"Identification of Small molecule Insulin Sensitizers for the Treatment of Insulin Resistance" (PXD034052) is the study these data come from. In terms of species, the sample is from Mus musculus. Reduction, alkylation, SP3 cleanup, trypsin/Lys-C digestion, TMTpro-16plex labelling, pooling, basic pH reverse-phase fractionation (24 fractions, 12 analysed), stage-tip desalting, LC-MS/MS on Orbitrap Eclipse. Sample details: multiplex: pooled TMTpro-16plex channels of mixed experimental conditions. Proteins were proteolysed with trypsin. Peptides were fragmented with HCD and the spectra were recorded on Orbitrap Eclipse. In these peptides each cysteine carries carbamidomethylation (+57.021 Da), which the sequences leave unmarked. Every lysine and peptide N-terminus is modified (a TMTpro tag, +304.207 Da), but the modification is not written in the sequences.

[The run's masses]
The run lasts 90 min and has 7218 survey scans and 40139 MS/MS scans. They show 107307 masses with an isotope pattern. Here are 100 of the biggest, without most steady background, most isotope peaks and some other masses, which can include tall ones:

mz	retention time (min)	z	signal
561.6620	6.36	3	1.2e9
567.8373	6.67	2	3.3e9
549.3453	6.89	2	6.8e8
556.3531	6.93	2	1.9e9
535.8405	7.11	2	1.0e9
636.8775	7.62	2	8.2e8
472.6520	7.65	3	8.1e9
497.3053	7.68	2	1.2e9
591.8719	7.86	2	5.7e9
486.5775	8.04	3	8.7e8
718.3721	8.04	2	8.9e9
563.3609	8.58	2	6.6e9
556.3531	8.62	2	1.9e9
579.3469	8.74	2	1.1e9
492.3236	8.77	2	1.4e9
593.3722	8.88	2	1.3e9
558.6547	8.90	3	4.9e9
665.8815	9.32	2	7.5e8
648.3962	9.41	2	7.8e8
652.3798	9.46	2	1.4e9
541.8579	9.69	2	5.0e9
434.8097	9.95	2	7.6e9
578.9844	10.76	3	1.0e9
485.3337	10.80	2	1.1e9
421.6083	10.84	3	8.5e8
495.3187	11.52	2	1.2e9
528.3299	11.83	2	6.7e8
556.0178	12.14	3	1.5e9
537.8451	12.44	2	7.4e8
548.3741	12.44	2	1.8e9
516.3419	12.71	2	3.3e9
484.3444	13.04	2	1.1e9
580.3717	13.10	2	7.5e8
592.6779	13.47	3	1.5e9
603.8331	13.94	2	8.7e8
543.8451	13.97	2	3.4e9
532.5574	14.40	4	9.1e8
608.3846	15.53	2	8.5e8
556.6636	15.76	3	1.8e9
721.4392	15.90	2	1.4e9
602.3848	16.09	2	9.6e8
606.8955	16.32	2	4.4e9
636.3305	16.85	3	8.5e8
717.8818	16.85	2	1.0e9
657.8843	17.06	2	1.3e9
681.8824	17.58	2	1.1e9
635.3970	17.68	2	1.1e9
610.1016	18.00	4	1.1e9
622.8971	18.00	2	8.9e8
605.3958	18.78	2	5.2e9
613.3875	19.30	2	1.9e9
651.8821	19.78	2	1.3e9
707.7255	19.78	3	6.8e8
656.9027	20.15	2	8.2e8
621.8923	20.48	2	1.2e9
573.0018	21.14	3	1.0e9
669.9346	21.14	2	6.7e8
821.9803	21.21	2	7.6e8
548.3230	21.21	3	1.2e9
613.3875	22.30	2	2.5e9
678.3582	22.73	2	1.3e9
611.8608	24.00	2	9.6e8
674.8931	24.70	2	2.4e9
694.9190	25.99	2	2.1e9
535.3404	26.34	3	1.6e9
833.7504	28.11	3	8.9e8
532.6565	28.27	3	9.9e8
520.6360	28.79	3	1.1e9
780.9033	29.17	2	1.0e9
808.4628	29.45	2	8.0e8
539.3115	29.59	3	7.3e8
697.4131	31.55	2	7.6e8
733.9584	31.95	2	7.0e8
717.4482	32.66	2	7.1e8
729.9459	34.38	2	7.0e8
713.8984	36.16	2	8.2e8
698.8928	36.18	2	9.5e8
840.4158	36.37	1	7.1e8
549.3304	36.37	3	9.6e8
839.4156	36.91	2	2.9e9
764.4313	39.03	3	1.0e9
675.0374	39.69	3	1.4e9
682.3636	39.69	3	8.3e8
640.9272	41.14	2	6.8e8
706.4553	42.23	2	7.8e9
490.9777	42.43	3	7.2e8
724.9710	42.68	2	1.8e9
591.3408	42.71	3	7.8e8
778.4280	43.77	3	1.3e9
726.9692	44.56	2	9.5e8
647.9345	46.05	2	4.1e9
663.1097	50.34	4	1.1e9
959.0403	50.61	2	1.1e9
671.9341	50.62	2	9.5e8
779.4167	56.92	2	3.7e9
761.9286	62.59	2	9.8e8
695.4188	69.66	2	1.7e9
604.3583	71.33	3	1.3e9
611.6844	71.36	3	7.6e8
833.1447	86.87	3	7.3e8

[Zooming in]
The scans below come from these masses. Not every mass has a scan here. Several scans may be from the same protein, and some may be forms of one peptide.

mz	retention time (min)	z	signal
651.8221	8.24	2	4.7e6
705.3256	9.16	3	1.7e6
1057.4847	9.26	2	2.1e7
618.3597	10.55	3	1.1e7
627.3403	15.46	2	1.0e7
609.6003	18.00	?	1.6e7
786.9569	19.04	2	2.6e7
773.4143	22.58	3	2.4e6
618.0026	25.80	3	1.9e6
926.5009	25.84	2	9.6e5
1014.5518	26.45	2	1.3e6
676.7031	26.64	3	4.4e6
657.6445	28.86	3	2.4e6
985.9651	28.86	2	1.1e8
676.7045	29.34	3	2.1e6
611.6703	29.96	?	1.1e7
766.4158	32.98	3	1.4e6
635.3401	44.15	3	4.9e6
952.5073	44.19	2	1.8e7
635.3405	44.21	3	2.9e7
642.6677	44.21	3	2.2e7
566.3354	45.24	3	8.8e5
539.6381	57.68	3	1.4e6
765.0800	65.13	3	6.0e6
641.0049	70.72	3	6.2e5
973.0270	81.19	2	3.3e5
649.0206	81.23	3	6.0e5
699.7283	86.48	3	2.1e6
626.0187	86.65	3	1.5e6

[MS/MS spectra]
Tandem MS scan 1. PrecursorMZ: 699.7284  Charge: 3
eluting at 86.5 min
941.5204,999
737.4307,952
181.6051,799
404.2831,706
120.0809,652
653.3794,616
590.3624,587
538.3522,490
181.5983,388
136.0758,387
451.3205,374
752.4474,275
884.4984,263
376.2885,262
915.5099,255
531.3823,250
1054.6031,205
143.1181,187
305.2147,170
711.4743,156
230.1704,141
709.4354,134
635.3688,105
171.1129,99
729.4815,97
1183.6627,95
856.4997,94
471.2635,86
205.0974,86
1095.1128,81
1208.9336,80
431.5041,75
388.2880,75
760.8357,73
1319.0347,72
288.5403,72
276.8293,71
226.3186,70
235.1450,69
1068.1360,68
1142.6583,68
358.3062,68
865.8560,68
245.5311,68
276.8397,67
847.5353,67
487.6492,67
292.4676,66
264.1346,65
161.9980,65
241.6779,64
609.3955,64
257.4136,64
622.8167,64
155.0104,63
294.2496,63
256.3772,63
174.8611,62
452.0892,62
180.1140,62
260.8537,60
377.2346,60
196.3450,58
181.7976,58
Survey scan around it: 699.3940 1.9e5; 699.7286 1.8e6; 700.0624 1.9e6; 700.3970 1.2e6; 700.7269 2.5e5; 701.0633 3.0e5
ID: VWFFGLQYVDSK
Confidence: 99%
Alternative assignments: none
Protein: Radixin (Rdx, P26043)
Interpreted peaks: y1+ 451.32, y2+ 538.35, y3+ 653.38, y4+ 752.45, y5+ 915.51, b1+ 404.28, b2+ 590.36, b3+ 737.43, b4+ 884.50, b5+ 941.52, b6+ 1054.60, y3-H2O+ 635.37, a1+ 376.29, a3+ 709.44, a4+ 856.50, internal-GL-CO 143.12, internal-GL 171.11, internal-FG 205.10, imm F 120.08, imm Y 136.08, whole tag 305.21

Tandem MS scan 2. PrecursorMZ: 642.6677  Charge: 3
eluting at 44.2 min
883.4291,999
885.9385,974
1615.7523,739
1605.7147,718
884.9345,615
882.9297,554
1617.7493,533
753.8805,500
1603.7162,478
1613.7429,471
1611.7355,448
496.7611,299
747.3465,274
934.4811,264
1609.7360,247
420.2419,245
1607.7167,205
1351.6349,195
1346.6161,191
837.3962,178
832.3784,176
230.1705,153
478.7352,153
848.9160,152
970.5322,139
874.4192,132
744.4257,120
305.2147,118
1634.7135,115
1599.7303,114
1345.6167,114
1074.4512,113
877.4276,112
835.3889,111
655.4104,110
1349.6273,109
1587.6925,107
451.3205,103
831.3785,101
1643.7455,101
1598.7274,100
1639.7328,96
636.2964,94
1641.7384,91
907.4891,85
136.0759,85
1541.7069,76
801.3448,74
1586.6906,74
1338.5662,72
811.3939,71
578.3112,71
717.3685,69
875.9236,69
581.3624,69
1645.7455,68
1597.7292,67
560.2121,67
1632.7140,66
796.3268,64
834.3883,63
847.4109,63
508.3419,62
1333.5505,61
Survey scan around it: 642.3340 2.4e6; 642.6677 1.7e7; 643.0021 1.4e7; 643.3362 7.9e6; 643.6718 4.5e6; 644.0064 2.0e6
ID: DASLQDWEFGK plus a sodium ion in place of a proton (+21.982 Da), site not determined
Confidence: 40%
Alternative assignments: none
Protein: 182 kDa tankyrase-1-binding protein (Tnks1bp1, P58871), if the peptide is right
Interpreted peaks: y1+ 451.32, y2+ 508.34, y3+ 655.41, y5++ 496.76, y10++ 753.88, b1+ 420.24, b3+ 578.31, b6+ 934.48, whole tag 305.21

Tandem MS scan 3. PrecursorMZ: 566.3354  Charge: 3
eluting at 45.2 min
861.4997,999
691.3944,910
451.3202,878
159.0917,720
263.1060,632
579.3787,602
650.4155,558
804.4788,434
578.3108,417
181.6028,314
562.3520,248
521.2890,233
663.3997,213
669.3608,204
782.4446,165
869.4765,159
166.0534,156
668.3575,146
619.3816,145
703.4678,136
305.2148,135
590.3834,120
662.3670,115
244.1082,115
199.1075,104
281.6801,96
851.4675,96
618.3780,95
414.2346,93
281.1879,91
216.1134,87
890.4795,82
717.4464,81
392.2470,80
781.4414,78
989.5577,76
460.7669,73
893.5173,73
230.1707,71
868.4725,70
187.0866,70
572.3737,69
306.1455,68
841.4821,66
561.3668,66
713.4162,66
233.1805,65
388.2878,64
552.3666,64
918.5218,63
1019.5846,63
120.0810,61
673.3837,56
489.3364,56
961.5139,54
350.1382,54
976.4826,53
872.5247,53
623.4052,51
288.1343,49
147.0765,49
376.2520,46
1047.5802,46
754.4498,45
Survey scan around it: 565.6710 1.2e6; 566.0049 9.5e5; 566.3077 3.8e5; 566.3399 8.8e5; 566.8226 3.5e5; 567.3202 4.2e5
ID: SEGLLGWAQK
Confidence: 99%
Alternative assignments: none
Protein: 182 kDa tankyrase-1-binding protein (Tnks1bp1, P58871)
Interpreted peaks: y1+ 451.32, y2+ 579.38, y3+ 650.42, y5+ 893.52, b1+ 392.25, b2+ 521.29, b3+ 578.31, b4+ 691.39, b5+ 804.48, b6+ 861.50, b7+ 1047.58, y2-H2O+ 561.37, y2-NH3+ 562.35, y2-NH3++ 281.68, b4-H2O+ 673.38, a4+ 663.40, a7+ 1019.58, internal-GW-CO 216.11, internal-GW 244.11, imm W 159.09, whole tag 305.21

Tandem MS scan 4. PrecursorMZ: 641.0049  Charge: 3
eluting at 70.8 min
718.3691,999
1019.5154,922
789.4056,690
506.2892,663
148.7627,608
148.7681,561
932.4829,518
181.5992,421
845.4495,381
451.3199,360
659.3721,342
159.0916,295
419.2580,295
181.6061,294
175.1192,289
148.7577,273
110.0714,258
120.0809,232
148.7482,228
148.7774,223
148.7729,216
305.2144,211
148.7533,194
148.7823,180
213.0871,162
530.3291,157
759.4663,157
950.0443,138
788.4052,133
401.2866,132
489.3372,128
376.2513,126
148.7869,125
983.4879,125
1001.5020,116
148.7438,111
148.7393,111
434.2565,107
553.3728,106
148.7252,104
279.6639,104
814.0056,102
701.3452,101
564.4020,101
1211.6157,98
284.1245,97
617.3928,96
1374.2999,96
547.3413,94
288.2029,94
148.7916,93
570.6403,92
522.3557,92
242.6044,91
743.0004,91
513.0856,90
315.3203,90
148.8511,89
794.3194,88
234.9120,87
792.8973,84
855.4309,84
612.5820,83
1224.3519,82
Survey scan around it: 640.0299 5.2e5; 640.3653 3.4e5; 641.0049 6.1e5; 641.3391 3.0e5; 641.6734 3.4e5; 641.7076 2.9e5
ID: NSPDALSSWEELLR
Confidence: 99%
Alternative assignments: none
Protein: Pre-B-cell leukemia transcription factor-interacting protein 1 (Pbxip1, Q3TVI8)
Interpreted peaks: y1+ 175.12, y2+ 288.20, y3+ 401.29, y4+ 530.33, y5+ 659.37, y6+ 845.45, y7+ 932.48, y8+ 1019.52, b1+ 419.26, b2+ 506.29, b4+ 718.37, b5+ 789.41, y8-H2O+ 1001.50, b4-NH3+ 701.35, internal-PD 213.09, internal-PDA 284.12, imm W 159.09, whole tag 305.21

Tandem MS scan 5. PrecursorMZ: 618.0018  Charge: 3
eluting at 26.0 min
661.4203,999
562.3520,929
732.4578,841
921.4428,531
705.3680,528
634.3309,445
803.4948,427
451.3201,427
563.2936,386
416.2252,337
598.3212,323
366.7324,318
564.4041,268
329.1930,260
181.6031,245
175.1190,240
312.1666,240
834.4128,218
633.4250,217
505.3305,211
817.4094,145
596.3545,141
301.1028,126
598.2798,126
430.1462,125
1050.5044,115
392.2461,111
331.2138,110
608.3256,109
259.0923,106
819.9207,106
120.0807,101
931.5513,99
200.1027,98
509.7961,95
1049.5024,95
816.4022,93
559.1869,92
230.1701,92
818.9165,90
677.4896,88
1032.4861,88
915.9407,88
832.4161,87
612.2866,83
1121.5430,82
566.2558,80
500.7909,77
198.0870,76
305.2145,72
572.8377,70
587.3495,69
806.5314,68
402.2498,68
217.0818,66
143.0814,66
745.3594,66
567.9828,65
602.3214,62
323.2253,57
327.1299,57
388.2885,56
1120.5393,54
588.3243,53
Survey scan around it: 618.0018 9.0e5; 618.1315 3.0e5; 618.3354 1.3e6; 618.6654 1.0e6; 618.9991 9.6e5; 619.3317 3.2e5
ID: SLGVAAQSEAAFSPGR
Confidence: 99%
Alternative assignments: none
Protein: 182 kDa tankyrase-1-binding protein (Tnks1bp1, P58871)
Interpreted peaks: y1+ 175.12, y3+ 329.19, y4+ 416.23, y5+ 563.29, y6+ 634.33, y7+ 705.37, y8+ 834.41, y9+ 921.44, y10+ 1049.50, y11+ 1120.54, b1+ 392.25, b2+ 505.33, b3+ 562.35, b4+ 661.42, b5+ 732.46, b6+ 803.49, b7+ 931.55, y3-NH3+ 312.17, y4-NH3++ 200.10, y8-H2O+ 816.40, a4+ 633.43, internal-AA 143.08, internal-SE 217.08, imm F 120.08, whole tag 305.21, y10+ M+1 1050.50

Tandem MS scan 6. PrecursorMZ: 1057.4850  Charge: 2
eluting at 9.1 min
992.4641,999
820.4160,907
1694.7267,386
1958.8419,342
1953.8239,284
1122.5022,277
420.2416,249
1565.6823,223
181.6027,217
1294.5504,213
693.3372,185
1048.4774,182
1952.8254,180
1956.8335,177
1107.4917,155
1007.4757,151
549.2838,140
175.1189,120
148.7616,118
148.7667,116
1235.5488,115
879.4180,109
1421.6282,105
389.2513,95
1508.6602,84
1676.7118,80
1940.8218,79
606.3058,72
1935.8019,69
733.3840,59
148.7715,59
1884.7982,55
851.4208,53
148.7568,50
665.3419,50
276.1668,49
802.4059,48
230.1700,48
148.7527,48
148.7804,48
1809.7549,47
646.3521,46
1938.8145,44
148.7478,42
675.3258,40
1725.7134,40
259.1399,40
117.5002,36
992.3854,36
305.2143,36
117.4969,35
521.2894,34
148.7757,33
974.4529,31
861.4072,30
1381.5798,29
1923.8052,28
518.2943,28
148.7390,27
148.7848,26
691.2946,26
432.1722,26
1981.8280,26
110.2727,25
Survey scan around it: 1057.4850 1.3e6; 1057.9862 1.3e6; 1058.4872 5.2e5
ID: DEGSWQDGDSSQEITR
Confidence: 99%
Alternative assignments: none
Protein: 182 kDa tankyrase-1-binding protein (Tnks1bp1, P58871)
Interpreted peaks: y1+ 175.12, y2+ 276.17, y3+ 389.25, y4+ 518.29, y5+ 646.35, y6+ 733.38, y7+ 820.42, y9+ 992.46, y10+ 1107.49, y11+ 1235.55, y12+ 1421.63, y13+ 1508.66, y14+ 1565.68, y15+ 1694.73, b1+ 420.24, b2+ 549.28, b3+ 606.31, b4+ 693.34, b5+ 879.42, b6+ 1007.48, b7+ 1122.50, b9+ 1294.55, b10+ 1381.58, b13+ 1725.71, y2-NH3+ 259.14, y7-H2O+ 802.41, y9-H2O+ 974.45, y15-H2O+ 1676.71, b4-H2O+ 675.33, b5-H2O+ 861.41, a2+ 521.29, a4+ 665.34, a5+ 851.42, prec-H2O++ 1048.48, internal-SSQE 432.17, whole tag 305.21

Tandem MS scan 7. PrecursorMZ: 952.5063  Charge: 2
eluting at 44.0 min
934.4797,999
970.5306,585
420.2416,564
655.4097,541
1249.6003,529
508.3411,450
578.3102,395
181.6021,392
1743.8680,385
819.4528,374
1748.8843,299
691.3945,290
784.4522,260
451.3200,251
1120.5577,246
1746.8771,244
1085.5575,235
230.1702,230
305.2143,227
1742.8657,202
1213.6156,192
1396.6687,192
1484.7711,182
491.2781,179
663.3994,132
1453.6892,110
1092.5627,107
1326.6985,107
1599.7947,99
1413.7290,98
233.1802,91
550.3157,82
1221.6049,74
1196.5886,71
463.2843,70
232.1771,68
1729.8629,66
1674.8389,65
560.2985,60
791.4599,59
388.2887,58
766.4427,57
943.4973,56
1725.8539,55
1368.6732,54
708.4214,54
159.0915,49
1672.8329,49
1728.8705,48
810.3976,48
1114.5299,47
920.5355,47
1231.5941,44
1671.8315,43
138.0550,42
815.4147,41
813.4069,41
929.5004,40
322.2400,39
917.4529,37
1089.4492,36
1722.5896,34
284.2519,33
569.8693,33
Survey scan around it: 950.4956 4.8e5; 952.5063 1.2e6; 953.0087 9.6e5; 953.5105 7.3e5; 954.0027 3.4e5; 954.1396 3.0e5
ID: DASLQDWEFGK
Confidence: 99%
Alternative assignments: none
Protein: 182 kDa tankyrase-1-binding protein (Tnks1bp1, P58871)
Interpreted peaks: y1+ 451.32, y2+ 508.34, y3+ 655.41, y4+ 784.45, y5+ 970.53, y6+ 1085.56, y7+ 1213.62, y8+ 1326.70, y9+ 1413.73, y10+ 1484.77, b1+ 420.24, b2+ 491.28, b3+ 578.31, b4+ 691.39, b5+ 819.45, b6+ 934.48, b7+ 1120.56, b8+ 1249.60, b9+ 1396.67, b10+ 1453.69, y4-H2O+ 766.44, y7-NH3+ 1196.59, b3-H2O+ 560.30, b6-NH3+ 917.45, b8-H2O+ 1231.59, a2+ 463.28, a3+ 550.32, a4+ 663.40, a5+ 791.46, a7+ 1092.56, a8+ 1221.60, a9+ 1368.67, prec-H2O++ 943.50, imm W 159.09, whole tag 305.21

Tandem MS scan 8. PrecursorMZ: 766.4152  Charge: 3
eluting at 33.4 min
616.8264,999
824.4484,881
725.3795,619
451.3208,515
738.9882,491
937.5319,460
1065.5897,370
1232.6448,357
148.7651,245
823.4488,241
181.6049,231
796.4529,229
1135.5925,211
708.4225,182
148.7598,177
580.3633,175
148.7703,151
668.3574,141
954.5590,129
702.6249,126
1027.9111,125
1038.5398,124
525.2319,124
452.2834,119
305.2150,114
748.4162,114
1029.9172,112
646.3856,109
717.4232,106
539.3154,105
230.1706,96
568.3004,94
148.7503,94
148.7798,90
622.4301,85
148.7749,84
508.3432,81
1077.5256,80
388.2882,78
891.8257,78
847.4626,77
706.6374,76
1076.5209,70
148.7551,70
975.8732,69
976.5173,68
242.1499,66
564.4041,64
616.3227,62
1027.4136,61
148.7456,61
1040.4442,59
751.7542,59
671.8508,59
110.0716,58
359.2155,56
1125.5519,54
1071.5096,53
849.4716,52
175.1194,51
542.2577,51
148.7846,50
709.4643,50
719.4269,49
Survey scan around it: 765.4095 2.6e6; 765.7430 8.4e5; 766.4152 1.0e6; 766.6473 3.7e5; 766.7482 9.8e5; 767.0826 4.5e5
ID: FSEGVLQPPSQDQEK
Confidence: 99%
Alternative assignments: none
Protein: 182 kDa tankyrase-1-binding protein (Tnks1bp1, P58871)
Interpreted peaks: y1+ 451.32, y2+ 580.36, y3+ 708.42, y4+ 823.45, y6+ 1038.54, y7+ 1135.59, y7++ 568.30, y8+ 1232.64, y8++ 616.83, b1+ 452.28, b2+ 539.32, b3+ 668.36, b4+ 725.38, b5+ 824.45, b6+ 937.53, b7+ 1065.59, y9-H2O++ 671.85, a5+ 796.45, internal-LQ 242.15, internal-PPSQD 525.23, whole tag 305.22

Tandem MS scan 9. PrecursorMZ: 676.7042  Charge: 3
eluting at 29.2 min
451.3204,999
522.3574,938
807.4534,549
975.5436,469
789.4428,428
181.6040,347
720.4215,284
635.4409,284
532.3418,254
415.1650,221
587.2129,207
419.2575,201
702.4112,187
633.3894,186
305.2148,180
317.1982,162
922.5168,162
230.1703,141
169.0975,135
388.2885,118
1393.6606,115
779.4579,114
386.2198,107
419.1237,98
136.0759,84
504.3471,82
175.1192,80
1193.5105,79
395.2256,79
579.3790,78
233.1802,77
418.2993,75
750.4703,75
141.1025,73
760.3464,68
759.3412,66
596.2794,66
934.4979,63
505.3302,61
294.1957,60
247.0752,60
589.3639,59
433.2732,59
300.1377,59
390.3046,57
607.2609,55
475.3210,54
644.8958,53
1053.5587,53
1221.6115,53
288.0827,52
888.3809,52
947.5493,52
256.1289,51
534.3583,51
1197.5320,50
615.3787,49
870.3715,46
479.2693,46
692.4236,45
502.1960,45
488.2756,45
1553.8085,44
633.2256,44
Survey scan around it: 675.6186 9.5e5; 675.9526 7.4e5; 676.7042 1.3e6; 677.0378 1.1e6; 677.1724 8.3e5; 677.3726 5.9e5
ID: NLTSSPAMN[+0.9840]GDLAK
Confidence: 98%
Alternative assignments: none
Protein: 182 kDa tankyrase-1-binding protein (Tnks1bp1, P58871)
Interpreted peaks: y1+ 451.32, y2+ 522.36, y3+ 635.44, y4+ 750.47, y6+ 922.52, y7+ 1053.56, b1+ 419.26, b2+ 532.34, b3+ 633.39, b4+ 720.42, b5+ 807.45, b7+ 975.54, b9+ 1221.61, b11+ 1393.66, y2-NH3+ 505.33, b3-H2O+ 615.38, b4-H2O+ 702.41, b5-H2O+ 789.44, a2+ 504.35, a4+ 692.42, a5+ 779.46, a7+ 947.55, internal-PA-CO 141.10, internal-PA 169.10, internal-MN[+0.9840] 247.08, internal-SPA 256.13, internal-N[+0.9840]GD 288.08, internal-PAM 300.14, internal-PAMN[+0.9840] 415.17, internal-MN[+0.9840]GD 419.12, internal-PAMN[+0.9840]GD 587.21, whole tag 305.21

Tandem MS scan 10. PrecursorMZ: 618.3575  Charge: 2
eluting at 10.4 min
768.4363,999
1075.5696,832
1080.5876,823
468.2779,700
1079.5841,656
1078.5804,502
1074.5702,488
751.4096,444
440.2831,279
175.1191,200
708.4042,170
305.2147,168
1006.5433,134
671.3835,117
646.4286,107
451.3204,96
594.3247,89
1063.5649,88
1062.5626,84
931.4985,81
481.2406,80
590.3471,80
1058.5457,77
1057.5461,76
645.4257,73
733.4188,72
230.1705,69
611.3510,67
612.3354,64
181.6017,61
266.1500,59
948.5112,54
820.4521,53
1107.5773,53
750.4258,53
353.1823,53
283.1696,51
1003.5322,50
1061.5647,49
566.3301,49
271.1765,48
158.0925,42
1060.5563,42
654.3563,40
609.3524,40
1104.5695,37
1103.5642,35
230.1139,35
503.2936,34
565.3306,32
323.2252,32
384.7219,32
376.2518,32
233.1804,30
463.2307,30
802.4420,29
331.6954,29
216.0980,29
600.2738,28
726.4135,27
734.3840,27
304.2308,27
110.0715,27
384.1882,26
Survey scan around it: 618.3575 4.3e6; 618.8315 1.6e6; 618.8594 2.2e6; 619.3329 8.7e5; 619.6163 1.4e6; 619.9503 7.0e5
ID: YPPASQLR
Confidence: 99%
Alternative assignments: none
Protein: Carboxypeptidase D (Cpd, O89001)
Interpreted peaks: y1+ 175.12, y4+ 503.29, y6+ 671.38, y7+ 768.44, y7++ 384.72, b1+ 468.28, b2+ 565.33, b4+ 733.42, b5+ 820.45, b6+ 948.51, y1-NH3+ 158.09, y2-NH3+ 271.18, y6-NH3+ 654.36, y7-H2O+ 750.43, y7-NH3+ 751.41, b5-H2O+ 802.44, a1+ 440.28, prec-H2O++ 609.35, internal-PPA 266.15, internal-PPAS 353.18, internal-PASQ 384.19, internal-PPASQ 481.24, internal-PPASQL 594.32, whole tag 305.21

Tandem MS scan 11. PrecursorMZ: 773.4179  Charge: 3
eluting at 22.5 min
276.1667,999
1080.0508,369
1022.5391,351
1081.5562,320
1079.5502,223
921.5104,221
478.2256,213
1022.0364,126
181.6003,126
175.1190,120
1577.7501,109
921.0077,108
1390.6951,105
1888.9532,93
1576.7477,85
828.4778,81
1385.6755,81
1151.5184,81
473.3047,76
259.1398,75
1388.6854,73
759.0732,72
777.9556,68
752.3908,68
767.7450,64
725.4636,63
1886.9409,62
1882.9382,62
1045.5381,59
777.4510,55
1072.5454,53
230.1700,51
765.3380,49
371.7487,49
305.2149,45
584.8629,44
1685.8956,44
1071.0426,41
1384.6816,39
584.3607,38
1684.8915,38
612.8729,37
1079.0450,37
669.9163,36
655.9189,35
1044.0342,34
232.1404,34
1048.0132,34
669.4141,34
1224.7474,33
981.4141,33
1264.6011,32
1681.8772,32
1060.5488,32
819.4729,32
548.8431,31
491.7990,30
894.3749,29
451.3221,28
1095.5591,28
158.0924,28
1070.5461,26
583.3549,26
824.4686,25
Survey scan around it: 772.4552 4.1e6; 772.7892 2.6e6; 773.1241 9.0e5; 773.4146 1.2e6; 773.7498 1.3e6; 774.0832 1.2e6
ID: PAIRPGGTLGLSETADSDTR
Confidence: 99%
Alternative assignments: none
Protein: 182 kDa tankyrase-1-binding protein (Tnks1bp1, P58871)
Interpreted peaks: y1+ 175.12, y2+ 276.17, y4+ 478.23, y7+ 765.34, y8+ 894.37, y9+ 981.41, y11+ 1151.52, y12+ 1264.60, y16+ 1576.75, b2+ 473.30, b4++ 371.75, b9++ 584.36, b10+ 1224.75, b10++ 612.87, b11++ 669.41, b13++ 777.45, b16++ 921.01, b18++ 1022.04, y1-NH3+ 158.09, y2-NH3+ 259.14, b4-NH3+ 725.46, prec-NH3+++ 767.75, whole tag 305.21, b9++ M+1 584.86, b11++ M+1 669.92, b13++ M+1 777.96, b16++ M+1 921.51, y16+ M+1 1577.75

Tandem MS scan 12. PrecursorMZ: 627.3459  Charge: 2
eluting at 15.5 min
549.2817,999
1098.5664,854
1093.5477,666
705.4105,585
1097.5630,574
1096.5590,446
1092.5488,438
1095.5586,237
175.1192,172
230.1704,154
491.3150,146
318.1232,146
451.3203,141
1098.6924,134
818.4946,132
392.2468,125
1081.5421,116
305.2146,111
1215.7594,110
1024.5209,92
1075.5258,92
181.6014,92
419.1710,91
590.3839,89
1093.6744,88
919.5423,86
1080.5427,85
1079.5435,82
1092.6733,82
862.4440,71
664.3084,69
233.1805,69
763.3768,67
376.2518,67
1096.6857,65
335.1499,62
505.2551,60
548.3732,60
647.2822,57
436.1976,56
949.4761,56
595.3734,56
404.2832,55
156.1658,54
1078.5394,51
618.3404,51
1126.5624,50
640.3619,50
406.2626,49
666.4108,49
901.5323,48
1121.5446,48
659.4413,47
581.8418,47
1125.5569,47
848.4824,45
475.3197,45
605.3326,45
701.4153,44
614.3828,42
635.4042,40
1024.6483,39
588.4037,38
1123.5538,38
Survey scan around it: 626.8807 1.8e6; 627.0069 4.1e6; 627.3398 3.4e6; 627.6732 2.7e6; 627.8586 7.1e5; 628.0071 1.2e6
ID: SVVDLTCR
Confidence: 99%
Alternative assignments: none
Protein: Glyceraldehyde-3-phosphate dehydrogenase (Gapdh, P16858) (or a close relative)
Interpreted peaks: y1+ 175.12, y2+ 335.15, y3+ 436.20, y4+ 549.28, y5+ 664.31, y6+ 763.38, y7+ 862.44, b1+ 392.25, b2+ 491.32, b3+ 590.38, b4+ 705.41, b5+ 818.49, b6+ 919.54, y2-NH3+ 318.12, y3-NH3+ 419.17, y5-NH3+ 647.28, b6-H2O+ 901.53, prec-H2O++ 618.34, whole tag 305.21

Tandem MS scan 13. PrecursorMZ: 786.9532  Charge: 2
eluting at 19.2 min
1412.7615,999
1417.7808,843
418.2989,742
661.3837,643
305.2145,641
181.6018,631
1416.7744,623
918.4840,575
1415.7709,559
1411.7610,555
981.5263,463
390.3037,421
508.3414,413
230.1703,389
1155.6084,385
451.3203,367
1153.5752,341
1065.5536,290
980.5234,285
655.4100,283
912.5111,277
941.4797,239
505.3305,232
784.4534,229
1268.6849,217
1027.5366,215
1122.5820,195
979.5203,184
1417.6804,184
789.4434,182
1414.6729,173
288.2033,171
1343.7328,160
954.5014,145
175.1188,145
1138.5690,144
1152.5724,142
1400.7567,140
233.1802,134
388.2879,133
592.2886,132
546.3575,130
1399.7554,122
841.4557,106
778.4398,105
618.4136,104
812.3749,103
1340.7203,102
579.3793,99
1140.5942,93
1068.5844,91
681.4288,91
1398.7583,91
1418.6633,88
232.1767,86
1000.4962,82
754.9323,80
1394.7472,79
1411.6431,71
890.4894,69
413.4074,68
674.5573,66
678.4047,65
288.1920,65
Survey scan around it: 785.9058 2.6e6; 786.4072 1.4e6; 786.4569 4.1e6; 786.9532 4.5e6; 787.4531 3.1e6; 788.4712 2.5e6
ID: LQDQEFGK
Confidence: 90%
Alternative assignments: none
Protein: 182 kDa tankyrase-1-binding protein (Tnks1bp1, P58871)
Interpreted peaks: y1+ 451.32, y2+ 508.34, y3+ 655.41, y4+ 784.45, y5+ 912.51, y6+ 1027.54, b1+ 418.30, b2+ 546.36, b3+ 661.38, b4+ 789.44, b5+ 918.48, b6+ 1065.55, b7+ 1122.58, y7-NH3+ 1138.57, a1+ 390.30, a5+ 890.49, prec-NH3++ 778.44, whole tag 305.21

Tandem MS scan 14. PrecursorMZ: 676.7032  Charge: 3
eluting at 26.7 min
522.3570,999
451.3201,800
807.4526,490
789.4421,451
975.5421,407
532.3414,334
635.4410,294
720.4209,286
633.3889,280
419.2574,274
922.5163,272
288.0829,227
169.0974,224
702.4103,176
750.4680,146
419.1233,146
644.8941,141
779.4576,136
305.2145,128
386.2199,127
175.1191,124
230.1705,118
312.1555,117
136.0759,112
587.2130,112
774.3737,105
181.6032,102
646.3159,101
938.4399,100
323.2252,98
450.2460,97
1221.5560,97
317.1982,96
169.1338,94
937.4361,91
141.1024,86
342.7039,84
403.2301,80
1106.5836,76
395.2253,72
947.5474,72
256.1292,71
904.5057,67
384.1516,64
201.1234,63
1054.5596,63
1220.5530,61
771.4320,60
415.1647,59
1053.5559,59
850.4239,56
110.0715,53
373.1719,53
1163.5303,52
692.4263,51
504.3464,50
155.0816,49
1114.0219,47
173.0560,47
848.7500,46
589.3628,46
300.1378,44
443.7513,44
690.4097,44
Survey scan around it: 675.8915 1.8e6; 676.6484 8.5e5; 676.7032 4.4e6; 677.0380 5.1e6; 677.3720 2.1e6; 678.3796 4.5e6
The same precursor as scan 9, but 3 min earlier. Recurring here: scan 9's b5+, b7+, y1+, y2+, y3+, y4+, y6+ and y7+.
ID: NLTSSPAMN[+0.9840]GDLAK
Confidence: 95%
Alternative assignments: none
Protein: 182 kDa tankyrase-1-binding protein (Tnks1bp1, P58871)
Interpreted peaks: y1+ 451.32, y2+ 522.36, y3+ 635.44, y4+ 750.47, y6+ 922.52, y7+ 1053.56, b1+ 419.26, b2+ 532.34, b3+ 633.39, b4+ 720.42, b5+ 807.45, b6+ 904.51, b7+ 975.54, b8+ 1106.58, b4-H2O+ 702.41, b5-H2O+ 789.44, a2+ 504.35, a4+ 692.43, a5+ 779.46, a7+ 947.55, internal-PA-CO 141.10, internal-PA 169.10, internal-N[+0.9840]G 173.06, internal-SPA 256.13, internal-N[+0.9840]GD 288.08, internal-PAM 300.14, internal-TSSP 373.17, internal-PAMN[+0.9840] 415.16, internal-MN[+0.9840]GD 419.12, internal-PAMN[+0.9840]GD 587.21, whole tag 305.21, y7+ M+1 1054.56

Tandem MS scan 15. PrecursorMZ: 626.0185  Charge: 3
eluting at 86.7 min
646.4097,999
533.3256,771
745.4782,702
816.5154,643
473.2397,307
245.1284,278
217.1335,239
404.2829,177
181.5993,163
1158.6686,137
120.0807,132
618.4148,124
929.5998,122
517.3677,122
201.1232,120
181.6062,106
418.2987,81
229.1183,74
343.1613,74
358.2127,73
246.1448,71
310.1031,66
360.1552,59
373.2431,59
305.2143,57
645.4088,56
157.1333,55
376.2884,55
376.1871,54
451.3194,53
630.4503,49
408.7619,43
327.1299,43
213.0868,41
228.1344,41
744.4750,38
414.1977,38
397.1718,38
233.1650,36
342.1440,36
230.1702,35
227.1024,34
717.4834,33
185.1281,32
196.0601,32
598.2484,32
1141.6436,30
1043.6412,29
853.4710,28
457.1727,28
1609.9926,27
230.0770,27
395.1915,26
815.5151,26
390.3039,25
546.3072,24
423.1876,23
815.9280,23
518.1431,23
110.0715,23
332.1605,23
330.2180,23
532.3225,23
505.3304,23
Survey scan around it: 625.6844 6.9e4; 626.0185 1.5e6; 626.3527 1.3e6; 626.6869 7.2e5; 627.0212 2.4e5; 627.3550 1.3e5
ID: VEIVAINDPFIDLN
Confidence: 99%
Alternative assignments: none
Protein: Glyceraldehyde-3-phosphate dehydrogenase (Gapdh, P16858)
Interpreted peaks: y2+ 246.14, b1+ 404.28, b2+ 533.33, b3+ 646.41, b4+ 745.48, b5+ 816.52, b6+ 929.60, b7+ 1043.64, b8+ 1158.67, y2-H2O+ 228.13, y2-NH3+ 229.12, y3-H2O+ 343.16, b8-NH3+ 1141.64, a1+ 376.29, a2+ 505.33, a3+ 618.41, a4+ 717.48, internal-AI-CO 157.13, internal-AI 185.13, internal-DP 213.09, internal-PF-CO 217.13, internal-ND 230.08, internal-PF 245.13, internal-NDP 327.13, internal-PFI 358.21, internal-DPF 360.16, internal-FID 376.19, internal-AIND 414.20, internal-DPFI 473.24, imm F 120.08, whole tag 305.21

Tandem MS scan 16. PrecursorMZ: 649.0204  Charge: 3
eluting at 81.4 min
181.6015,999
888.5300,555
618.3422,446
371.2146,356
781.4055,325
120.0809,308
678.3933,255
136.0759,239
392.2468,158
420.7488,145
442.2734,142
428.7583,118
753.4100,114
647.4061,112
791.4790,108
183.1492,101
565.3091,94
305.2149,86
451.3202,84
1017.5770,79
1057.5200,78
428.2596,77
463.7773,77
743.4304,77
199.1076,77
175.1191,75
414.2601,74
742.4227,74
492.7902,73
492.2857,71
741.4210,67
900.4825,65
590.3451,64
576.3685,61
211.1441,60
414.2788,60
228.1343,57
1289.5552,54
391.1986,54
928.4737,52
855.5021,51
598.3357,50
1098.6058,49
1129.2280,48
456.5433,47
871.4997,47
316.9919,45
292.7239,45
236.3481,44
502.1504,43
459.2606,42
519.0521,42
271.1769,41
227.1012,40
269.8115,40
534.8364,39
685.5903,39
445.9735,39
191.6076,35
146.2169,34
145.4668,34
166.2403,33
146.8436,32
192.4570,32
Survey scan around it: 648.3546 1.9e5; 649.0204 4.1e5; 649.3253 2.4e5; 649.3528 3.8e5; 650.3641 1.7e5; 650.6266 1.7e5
ID: SPEYFEPILNYLR
Confidence: 99%
Alternative assignments: none
Protein: BTB/POZ domain-containing protein KCTD9 (Kctd9, Q80UN1)
Interpreted peaks: y1+ 175.12, y4+ 565.31, y5+ 678.39, y6+ 791.48, y7+ 888.53, y8+ 1017.58, b1+ 392.25, b3+ 618.34, b4+ 781.41, b5+ 928.47, b6+ 1057.52, y2-NH3+ 271.18, y7-NH3+ 871.50, a3+ 590.35, a4+ 753.41, a5+ 900.48, internal-PI-CO 183.15, internal-PE-CO 199.11, internal-PI 211.14, internal-PE 227.10, internal-LN 228.13, internal-LNY 391.20, imm F 120.08, imm Y 136.08, whole tag 305.21

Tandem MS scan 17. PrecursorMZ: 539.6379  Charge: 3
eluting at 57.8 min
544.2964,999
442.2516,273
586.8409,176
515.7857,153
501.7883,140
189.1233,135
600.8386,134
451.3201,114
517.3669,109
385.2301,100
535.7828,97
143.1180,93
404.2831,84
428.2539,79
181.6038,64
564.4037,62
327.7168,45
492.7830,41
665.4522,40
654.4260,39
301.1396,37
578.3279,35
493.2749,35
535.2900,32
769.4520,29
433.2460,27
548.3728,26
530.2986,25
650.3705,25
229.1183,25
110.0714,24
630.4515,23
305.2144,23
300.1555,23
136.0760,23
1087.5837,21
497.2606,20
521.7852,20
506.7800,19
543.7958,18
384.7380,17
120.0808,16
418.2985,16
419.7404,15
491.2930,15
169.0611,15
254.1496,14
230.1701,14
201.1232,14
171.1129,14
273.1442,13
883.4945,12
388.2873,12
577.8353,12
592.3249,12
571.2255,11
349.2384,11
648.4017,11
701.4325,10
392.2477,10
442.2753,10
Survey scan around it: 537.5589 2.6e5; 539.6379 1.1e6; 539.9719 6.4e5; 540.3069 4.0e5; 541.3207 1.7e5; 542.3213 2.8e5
ID: VIHDNFGIVEGL
Confidence: 99%
Alternative assignments: none
Protein: Glyceraldehyde-3-phosphate dehydrogenase (Gapdh, P16858)
Interpreted peaks: y2+ 189.12, b1+ 404.28, b2+ 517.37, b3+ 654.43, b3++ 327.72, b4+ 769.45, b4++ 385.23, b5+ 883.49, b5++ 442.25, b6++ 515.79, b7+ 1087.58, b7++ 544.30, b8++ 600.84, b9++ 650.37, y2-H2O+ 171.11, y3-H2O+ 300.16, b5-H2O++ 433.25, b6-H2O++ 506.78, b7-H2O++ 535.29, b7-NH3++ 535.78, b8-NH3++ 592.32, internal-VE-CO 201.12, internal-VE 229.12, imm H 110.07, imm F 120.08, whole tag 305.21

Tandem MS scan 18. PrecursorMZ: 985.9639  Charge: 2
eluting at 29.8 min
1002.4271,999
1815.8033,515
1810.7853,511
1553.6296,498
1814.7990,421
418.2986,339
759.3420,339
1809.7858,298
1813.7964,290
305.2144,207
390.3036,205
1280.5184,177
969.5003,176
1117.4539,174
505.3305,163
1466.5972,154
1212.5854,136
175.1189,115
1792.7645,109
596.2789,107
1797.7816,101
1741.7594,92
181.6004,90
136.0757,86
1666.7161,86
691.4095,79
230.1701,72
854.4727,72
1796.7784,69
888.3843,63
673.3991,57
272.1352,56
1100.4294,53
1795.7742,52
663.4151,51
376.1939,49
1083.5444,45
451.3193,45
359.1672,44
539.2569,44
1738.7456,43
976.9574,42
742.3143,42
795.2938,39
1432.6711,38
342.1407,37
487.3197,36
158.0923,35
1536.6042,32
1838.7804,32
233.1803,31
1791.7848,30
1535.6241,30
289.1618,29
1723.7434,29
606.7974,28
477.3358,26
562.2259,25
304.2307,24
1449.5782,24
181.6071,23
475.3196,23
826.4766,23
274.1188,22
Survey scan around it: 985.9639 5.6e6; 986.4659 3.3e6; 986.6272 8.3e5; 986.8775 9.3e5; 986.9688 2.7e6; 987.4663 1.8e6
ID: ISWYDNEYGYSNR
Confidence: 99%
Alternative assignments: none
Protein: Glyceraldehyde-3-phosphate dehydrogenase (Gapdh, P16858)
Interpreted peaks: y1+ 175.12, y2+ 289.16, y3+ 376.19, y4+ 539.26, y5+ 596.28, y6+ 759.34, y7+ 888.38, y8+ 1002.43, y9+ 1117.45, y10+ 1280.52, y11+ 1466.60, y12+ 1553.63, b1+ 418.30, b2+ 505.33, b3+ 691.41, b4+ 854.47, b5+ 969.50, b6+ 1083.54, b7+ 1212.59, b9+ 1432.67, y1-NH3+ 158.09, y2-NH3+ 272.14, y3-NH3+ 359.17, y6-NH3+ 742.31, y9-NH3+ 1100.43, y11-NH3+ 1449.58, y12-H2O+ 1535.62, y12-NH3+ 1536.60, b2-H2O+ 487.32, b3-H2O+ 673.40, a1+ 390.30, a2+ 477.34, a3+ 663.42, a4+ 826.48, prec-H2O++ 976.96, internal-SW 274.12, imm Y 136.08, whole tag 305.21

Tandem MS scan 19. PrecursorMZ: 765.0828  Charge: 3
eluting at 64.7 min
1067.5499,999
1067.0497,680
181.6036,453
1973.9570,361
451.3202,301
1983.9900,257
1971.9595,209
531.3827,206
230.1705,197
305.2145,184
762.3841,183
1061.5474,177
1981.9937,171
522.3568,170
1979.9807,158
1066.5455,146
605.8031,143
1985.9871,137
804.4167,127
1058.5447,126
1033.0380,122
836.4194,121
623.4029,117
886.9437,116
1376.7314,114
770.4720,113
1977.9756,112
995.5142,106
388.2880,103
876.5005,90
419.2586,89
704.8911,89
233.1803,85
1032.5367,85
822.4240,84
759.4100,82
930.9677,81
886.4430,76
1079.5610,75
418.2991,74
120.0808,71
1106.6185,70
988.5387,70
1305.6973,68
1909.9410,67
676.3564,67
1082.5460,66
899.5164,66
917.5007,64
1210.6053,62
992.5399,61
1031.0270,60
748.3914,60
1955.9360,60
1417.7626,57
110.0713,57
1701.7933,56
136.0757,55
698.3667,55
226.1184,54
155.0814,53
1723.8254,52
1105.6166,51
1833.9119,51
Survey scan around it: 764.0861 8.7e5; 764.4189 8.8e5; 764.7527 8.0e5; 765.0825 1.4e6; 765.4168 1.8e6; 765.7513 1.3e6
ID: NQEQLAAELAEFTAK and a sodium ion in place of a proton (+21.982 Da), position not fixed by the fragments
Confidence: 90%
Alternative assignments: none
Protein: Radixin (Rdx, P26043)
Interpreted peaks: y1+ 451.32, y2+ 522.36, y3+ 623.40, y4+ 770.47, y5+ 899.52, y9+ 1305.70, y10+ 1376.73, b1+ 419.26, b3+ 676.36, b4+ 804.42, b5+ 917.50, b6+ 988.54, b8+ 1210.61, prec-NH3+++ 759.41, imm F 120.08, whole tag 305.21

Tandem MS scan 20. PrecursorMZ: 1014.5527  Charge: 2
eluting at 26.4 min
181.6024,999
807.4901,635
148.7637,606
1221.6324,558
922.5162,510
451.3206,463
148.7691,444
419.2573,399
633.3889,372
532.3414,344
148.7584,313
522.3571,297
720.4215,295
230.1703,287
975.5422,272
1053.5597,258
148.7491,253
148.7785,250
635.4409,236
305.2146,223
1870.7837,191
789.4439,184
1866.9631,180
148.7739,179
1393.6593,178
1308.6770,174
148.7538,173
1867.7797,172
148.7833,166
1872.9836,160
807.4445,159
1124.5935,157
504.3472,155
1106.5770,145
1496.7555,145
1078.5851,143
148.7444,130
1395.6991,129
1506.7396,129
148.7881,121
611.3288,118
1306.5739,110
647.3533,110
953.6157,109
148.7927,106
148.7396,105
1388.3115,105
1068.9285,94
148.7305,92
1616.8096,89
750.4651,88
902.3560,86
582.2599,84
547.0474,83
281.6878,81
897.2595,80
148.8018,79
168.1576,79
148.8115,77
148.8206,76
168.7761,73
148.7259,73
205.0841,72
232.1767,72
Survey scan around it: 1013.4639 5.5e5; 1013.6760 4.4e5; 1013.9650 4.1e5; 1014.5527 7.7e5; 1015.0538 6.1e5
Same neutral mass as scan 9, in a different charge state, but 3 min earlier. Recurring here: scan 9's b7+, b11+, y1+, y2+, y3+, y4+, y6+ and y7+.
ID: NLTSSPAMN[+0.9840]GDLAK
Confidence: 99%
Alternative assignments: none
Protein: 182 kDa tankyrase-1-binding protein (Tnks1bp1, P58871)
Interpreted peaks: y1+ 451.32, y2+ 522.36, y3+ 635.44, y4+ 750.47, y5+ 807.49, y6+ 922.52, y7+ 1053.56, y8+ 1124.59, y9++ 611.33, y10+ 1308.68, y11+ 1395.70, y12+ 1496.76, b1+ 419.26, b2+ 532.34, b3+ 633.39, b4+ 720.42, b7+ 975.54, b8+ 1106.58, b11+ 1393.66, b12+ 1506.74, b5-H2O+ 789.44, a2+ 504.35, a8+ 1078.59, whole tag 305.21

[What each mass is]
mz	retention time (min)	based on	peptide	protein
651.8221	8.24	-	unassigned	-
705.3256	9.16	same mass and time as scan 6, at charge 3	DEGSWQDGDSSQEITR	Tnks1bp1
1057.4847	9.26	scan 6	DEGSWQDGDSSQEITR	Tnks1bp1
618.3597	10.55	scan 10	YPPASQLR	Cpd
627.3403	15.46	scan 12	SVVDLTCR	Gapdh (or a close relative)
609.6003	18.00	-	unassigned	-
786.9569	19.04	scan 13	LQDQEFGK	Tnks1bp1
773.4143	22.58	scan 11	PAIRPGGTLGLSETADSDTR	Tnks1bp1
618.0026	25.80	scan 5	SLGVAAQSEAAFSPGR	Tnks1bp1
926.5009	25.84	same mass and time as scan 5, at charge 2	SLGVAAQSEAAFSPGR	Tnks1bp1
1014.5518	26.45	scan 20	NLTSSPAMN[+0.9840]GDLAK	Tnks1bp1
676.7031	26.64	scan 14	NLTSSPAMN[+0.9840]GDLAK	Tnks1bp1
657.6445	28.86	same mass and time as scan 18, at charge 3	ISWYDNEYGYSNR	Gapdh
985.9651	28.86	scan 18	ISWYDNEYGYSNR	Gapdh
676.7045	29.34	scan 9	NLTSSPAMN[+0.9840]GDLAK	Tnks1bp1
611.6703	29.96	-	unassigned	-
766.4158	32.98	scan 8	FSEGVLQPPSQDQEK	Tnks1bp1
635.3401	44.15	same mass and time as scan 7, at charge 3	DASLQDWEFGK	Tnks1bp1
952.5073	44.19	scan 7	DASLQDWEFGK	Tnks1bp1
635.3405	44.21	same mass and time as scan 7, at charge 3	DASLQDWEFGK	Tnks1bp1
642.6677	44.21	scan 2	DASLQDWEFGK with a sodium ion in place of a proton (+21.982 Da) (unlocalised) (only a guess)	Tnks1bp1, if the peptide is right
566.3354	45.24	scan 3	SEGLLGWAQK	Tnks1bp1
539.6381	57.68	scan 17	VIHDNFGIVEGL	Gapdh
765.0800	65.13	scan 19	NQEQLAAELAEFTAK with a sodium ion in place of a proton (+21.982 Da) (unlocalised)	Rdx
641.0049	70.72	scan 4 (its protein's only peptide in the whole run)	NSPDALSSWEELLR	Pbxip1 (rests on one peptide)
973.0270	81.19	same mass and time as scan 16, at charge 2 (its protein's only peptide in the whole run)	SPEYFEPILNYLR	Kctd9 (rests on one peptide)
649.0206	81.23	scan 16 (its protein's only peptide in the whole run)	SPEYFEPILNYLR	Kctd9 (rests on one peptide)
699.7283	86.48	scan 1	VWFFGLQYVDSK	Rdx
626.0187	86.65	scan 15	VEIVAINDPFIDLN	Gapdh

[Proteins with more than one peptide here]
- Scans 1 and 19: 2 peptides of Radixin (Rdx, P26043). These scans cover residues 42-53 and 413-427 of its 583 residues.
- Scans 3, 5, 6, 7, 8, 9, 11, 13, 14 and 20: 8 peptides of 182 kDa tankyrase-1-binding protein (Tnks1bp1, P58871). These scans cover residues 243-256, 428-442, 718-727, 856-863, 874-884, 1037-1052, 1084-1099 and 1577-1596 of its 1720 residues. Scan 2 may belong here too.
- Scans 12, 15, 17 and 18: 4 peptides of Glyceraldehyde-3-phosphate dehydrogenase (Gapdh, P16858). These scans cover residues 26-39, 161-172, 239-246 and 309-321 of its 333 residues. 1 of the peptides could also come from a close relative.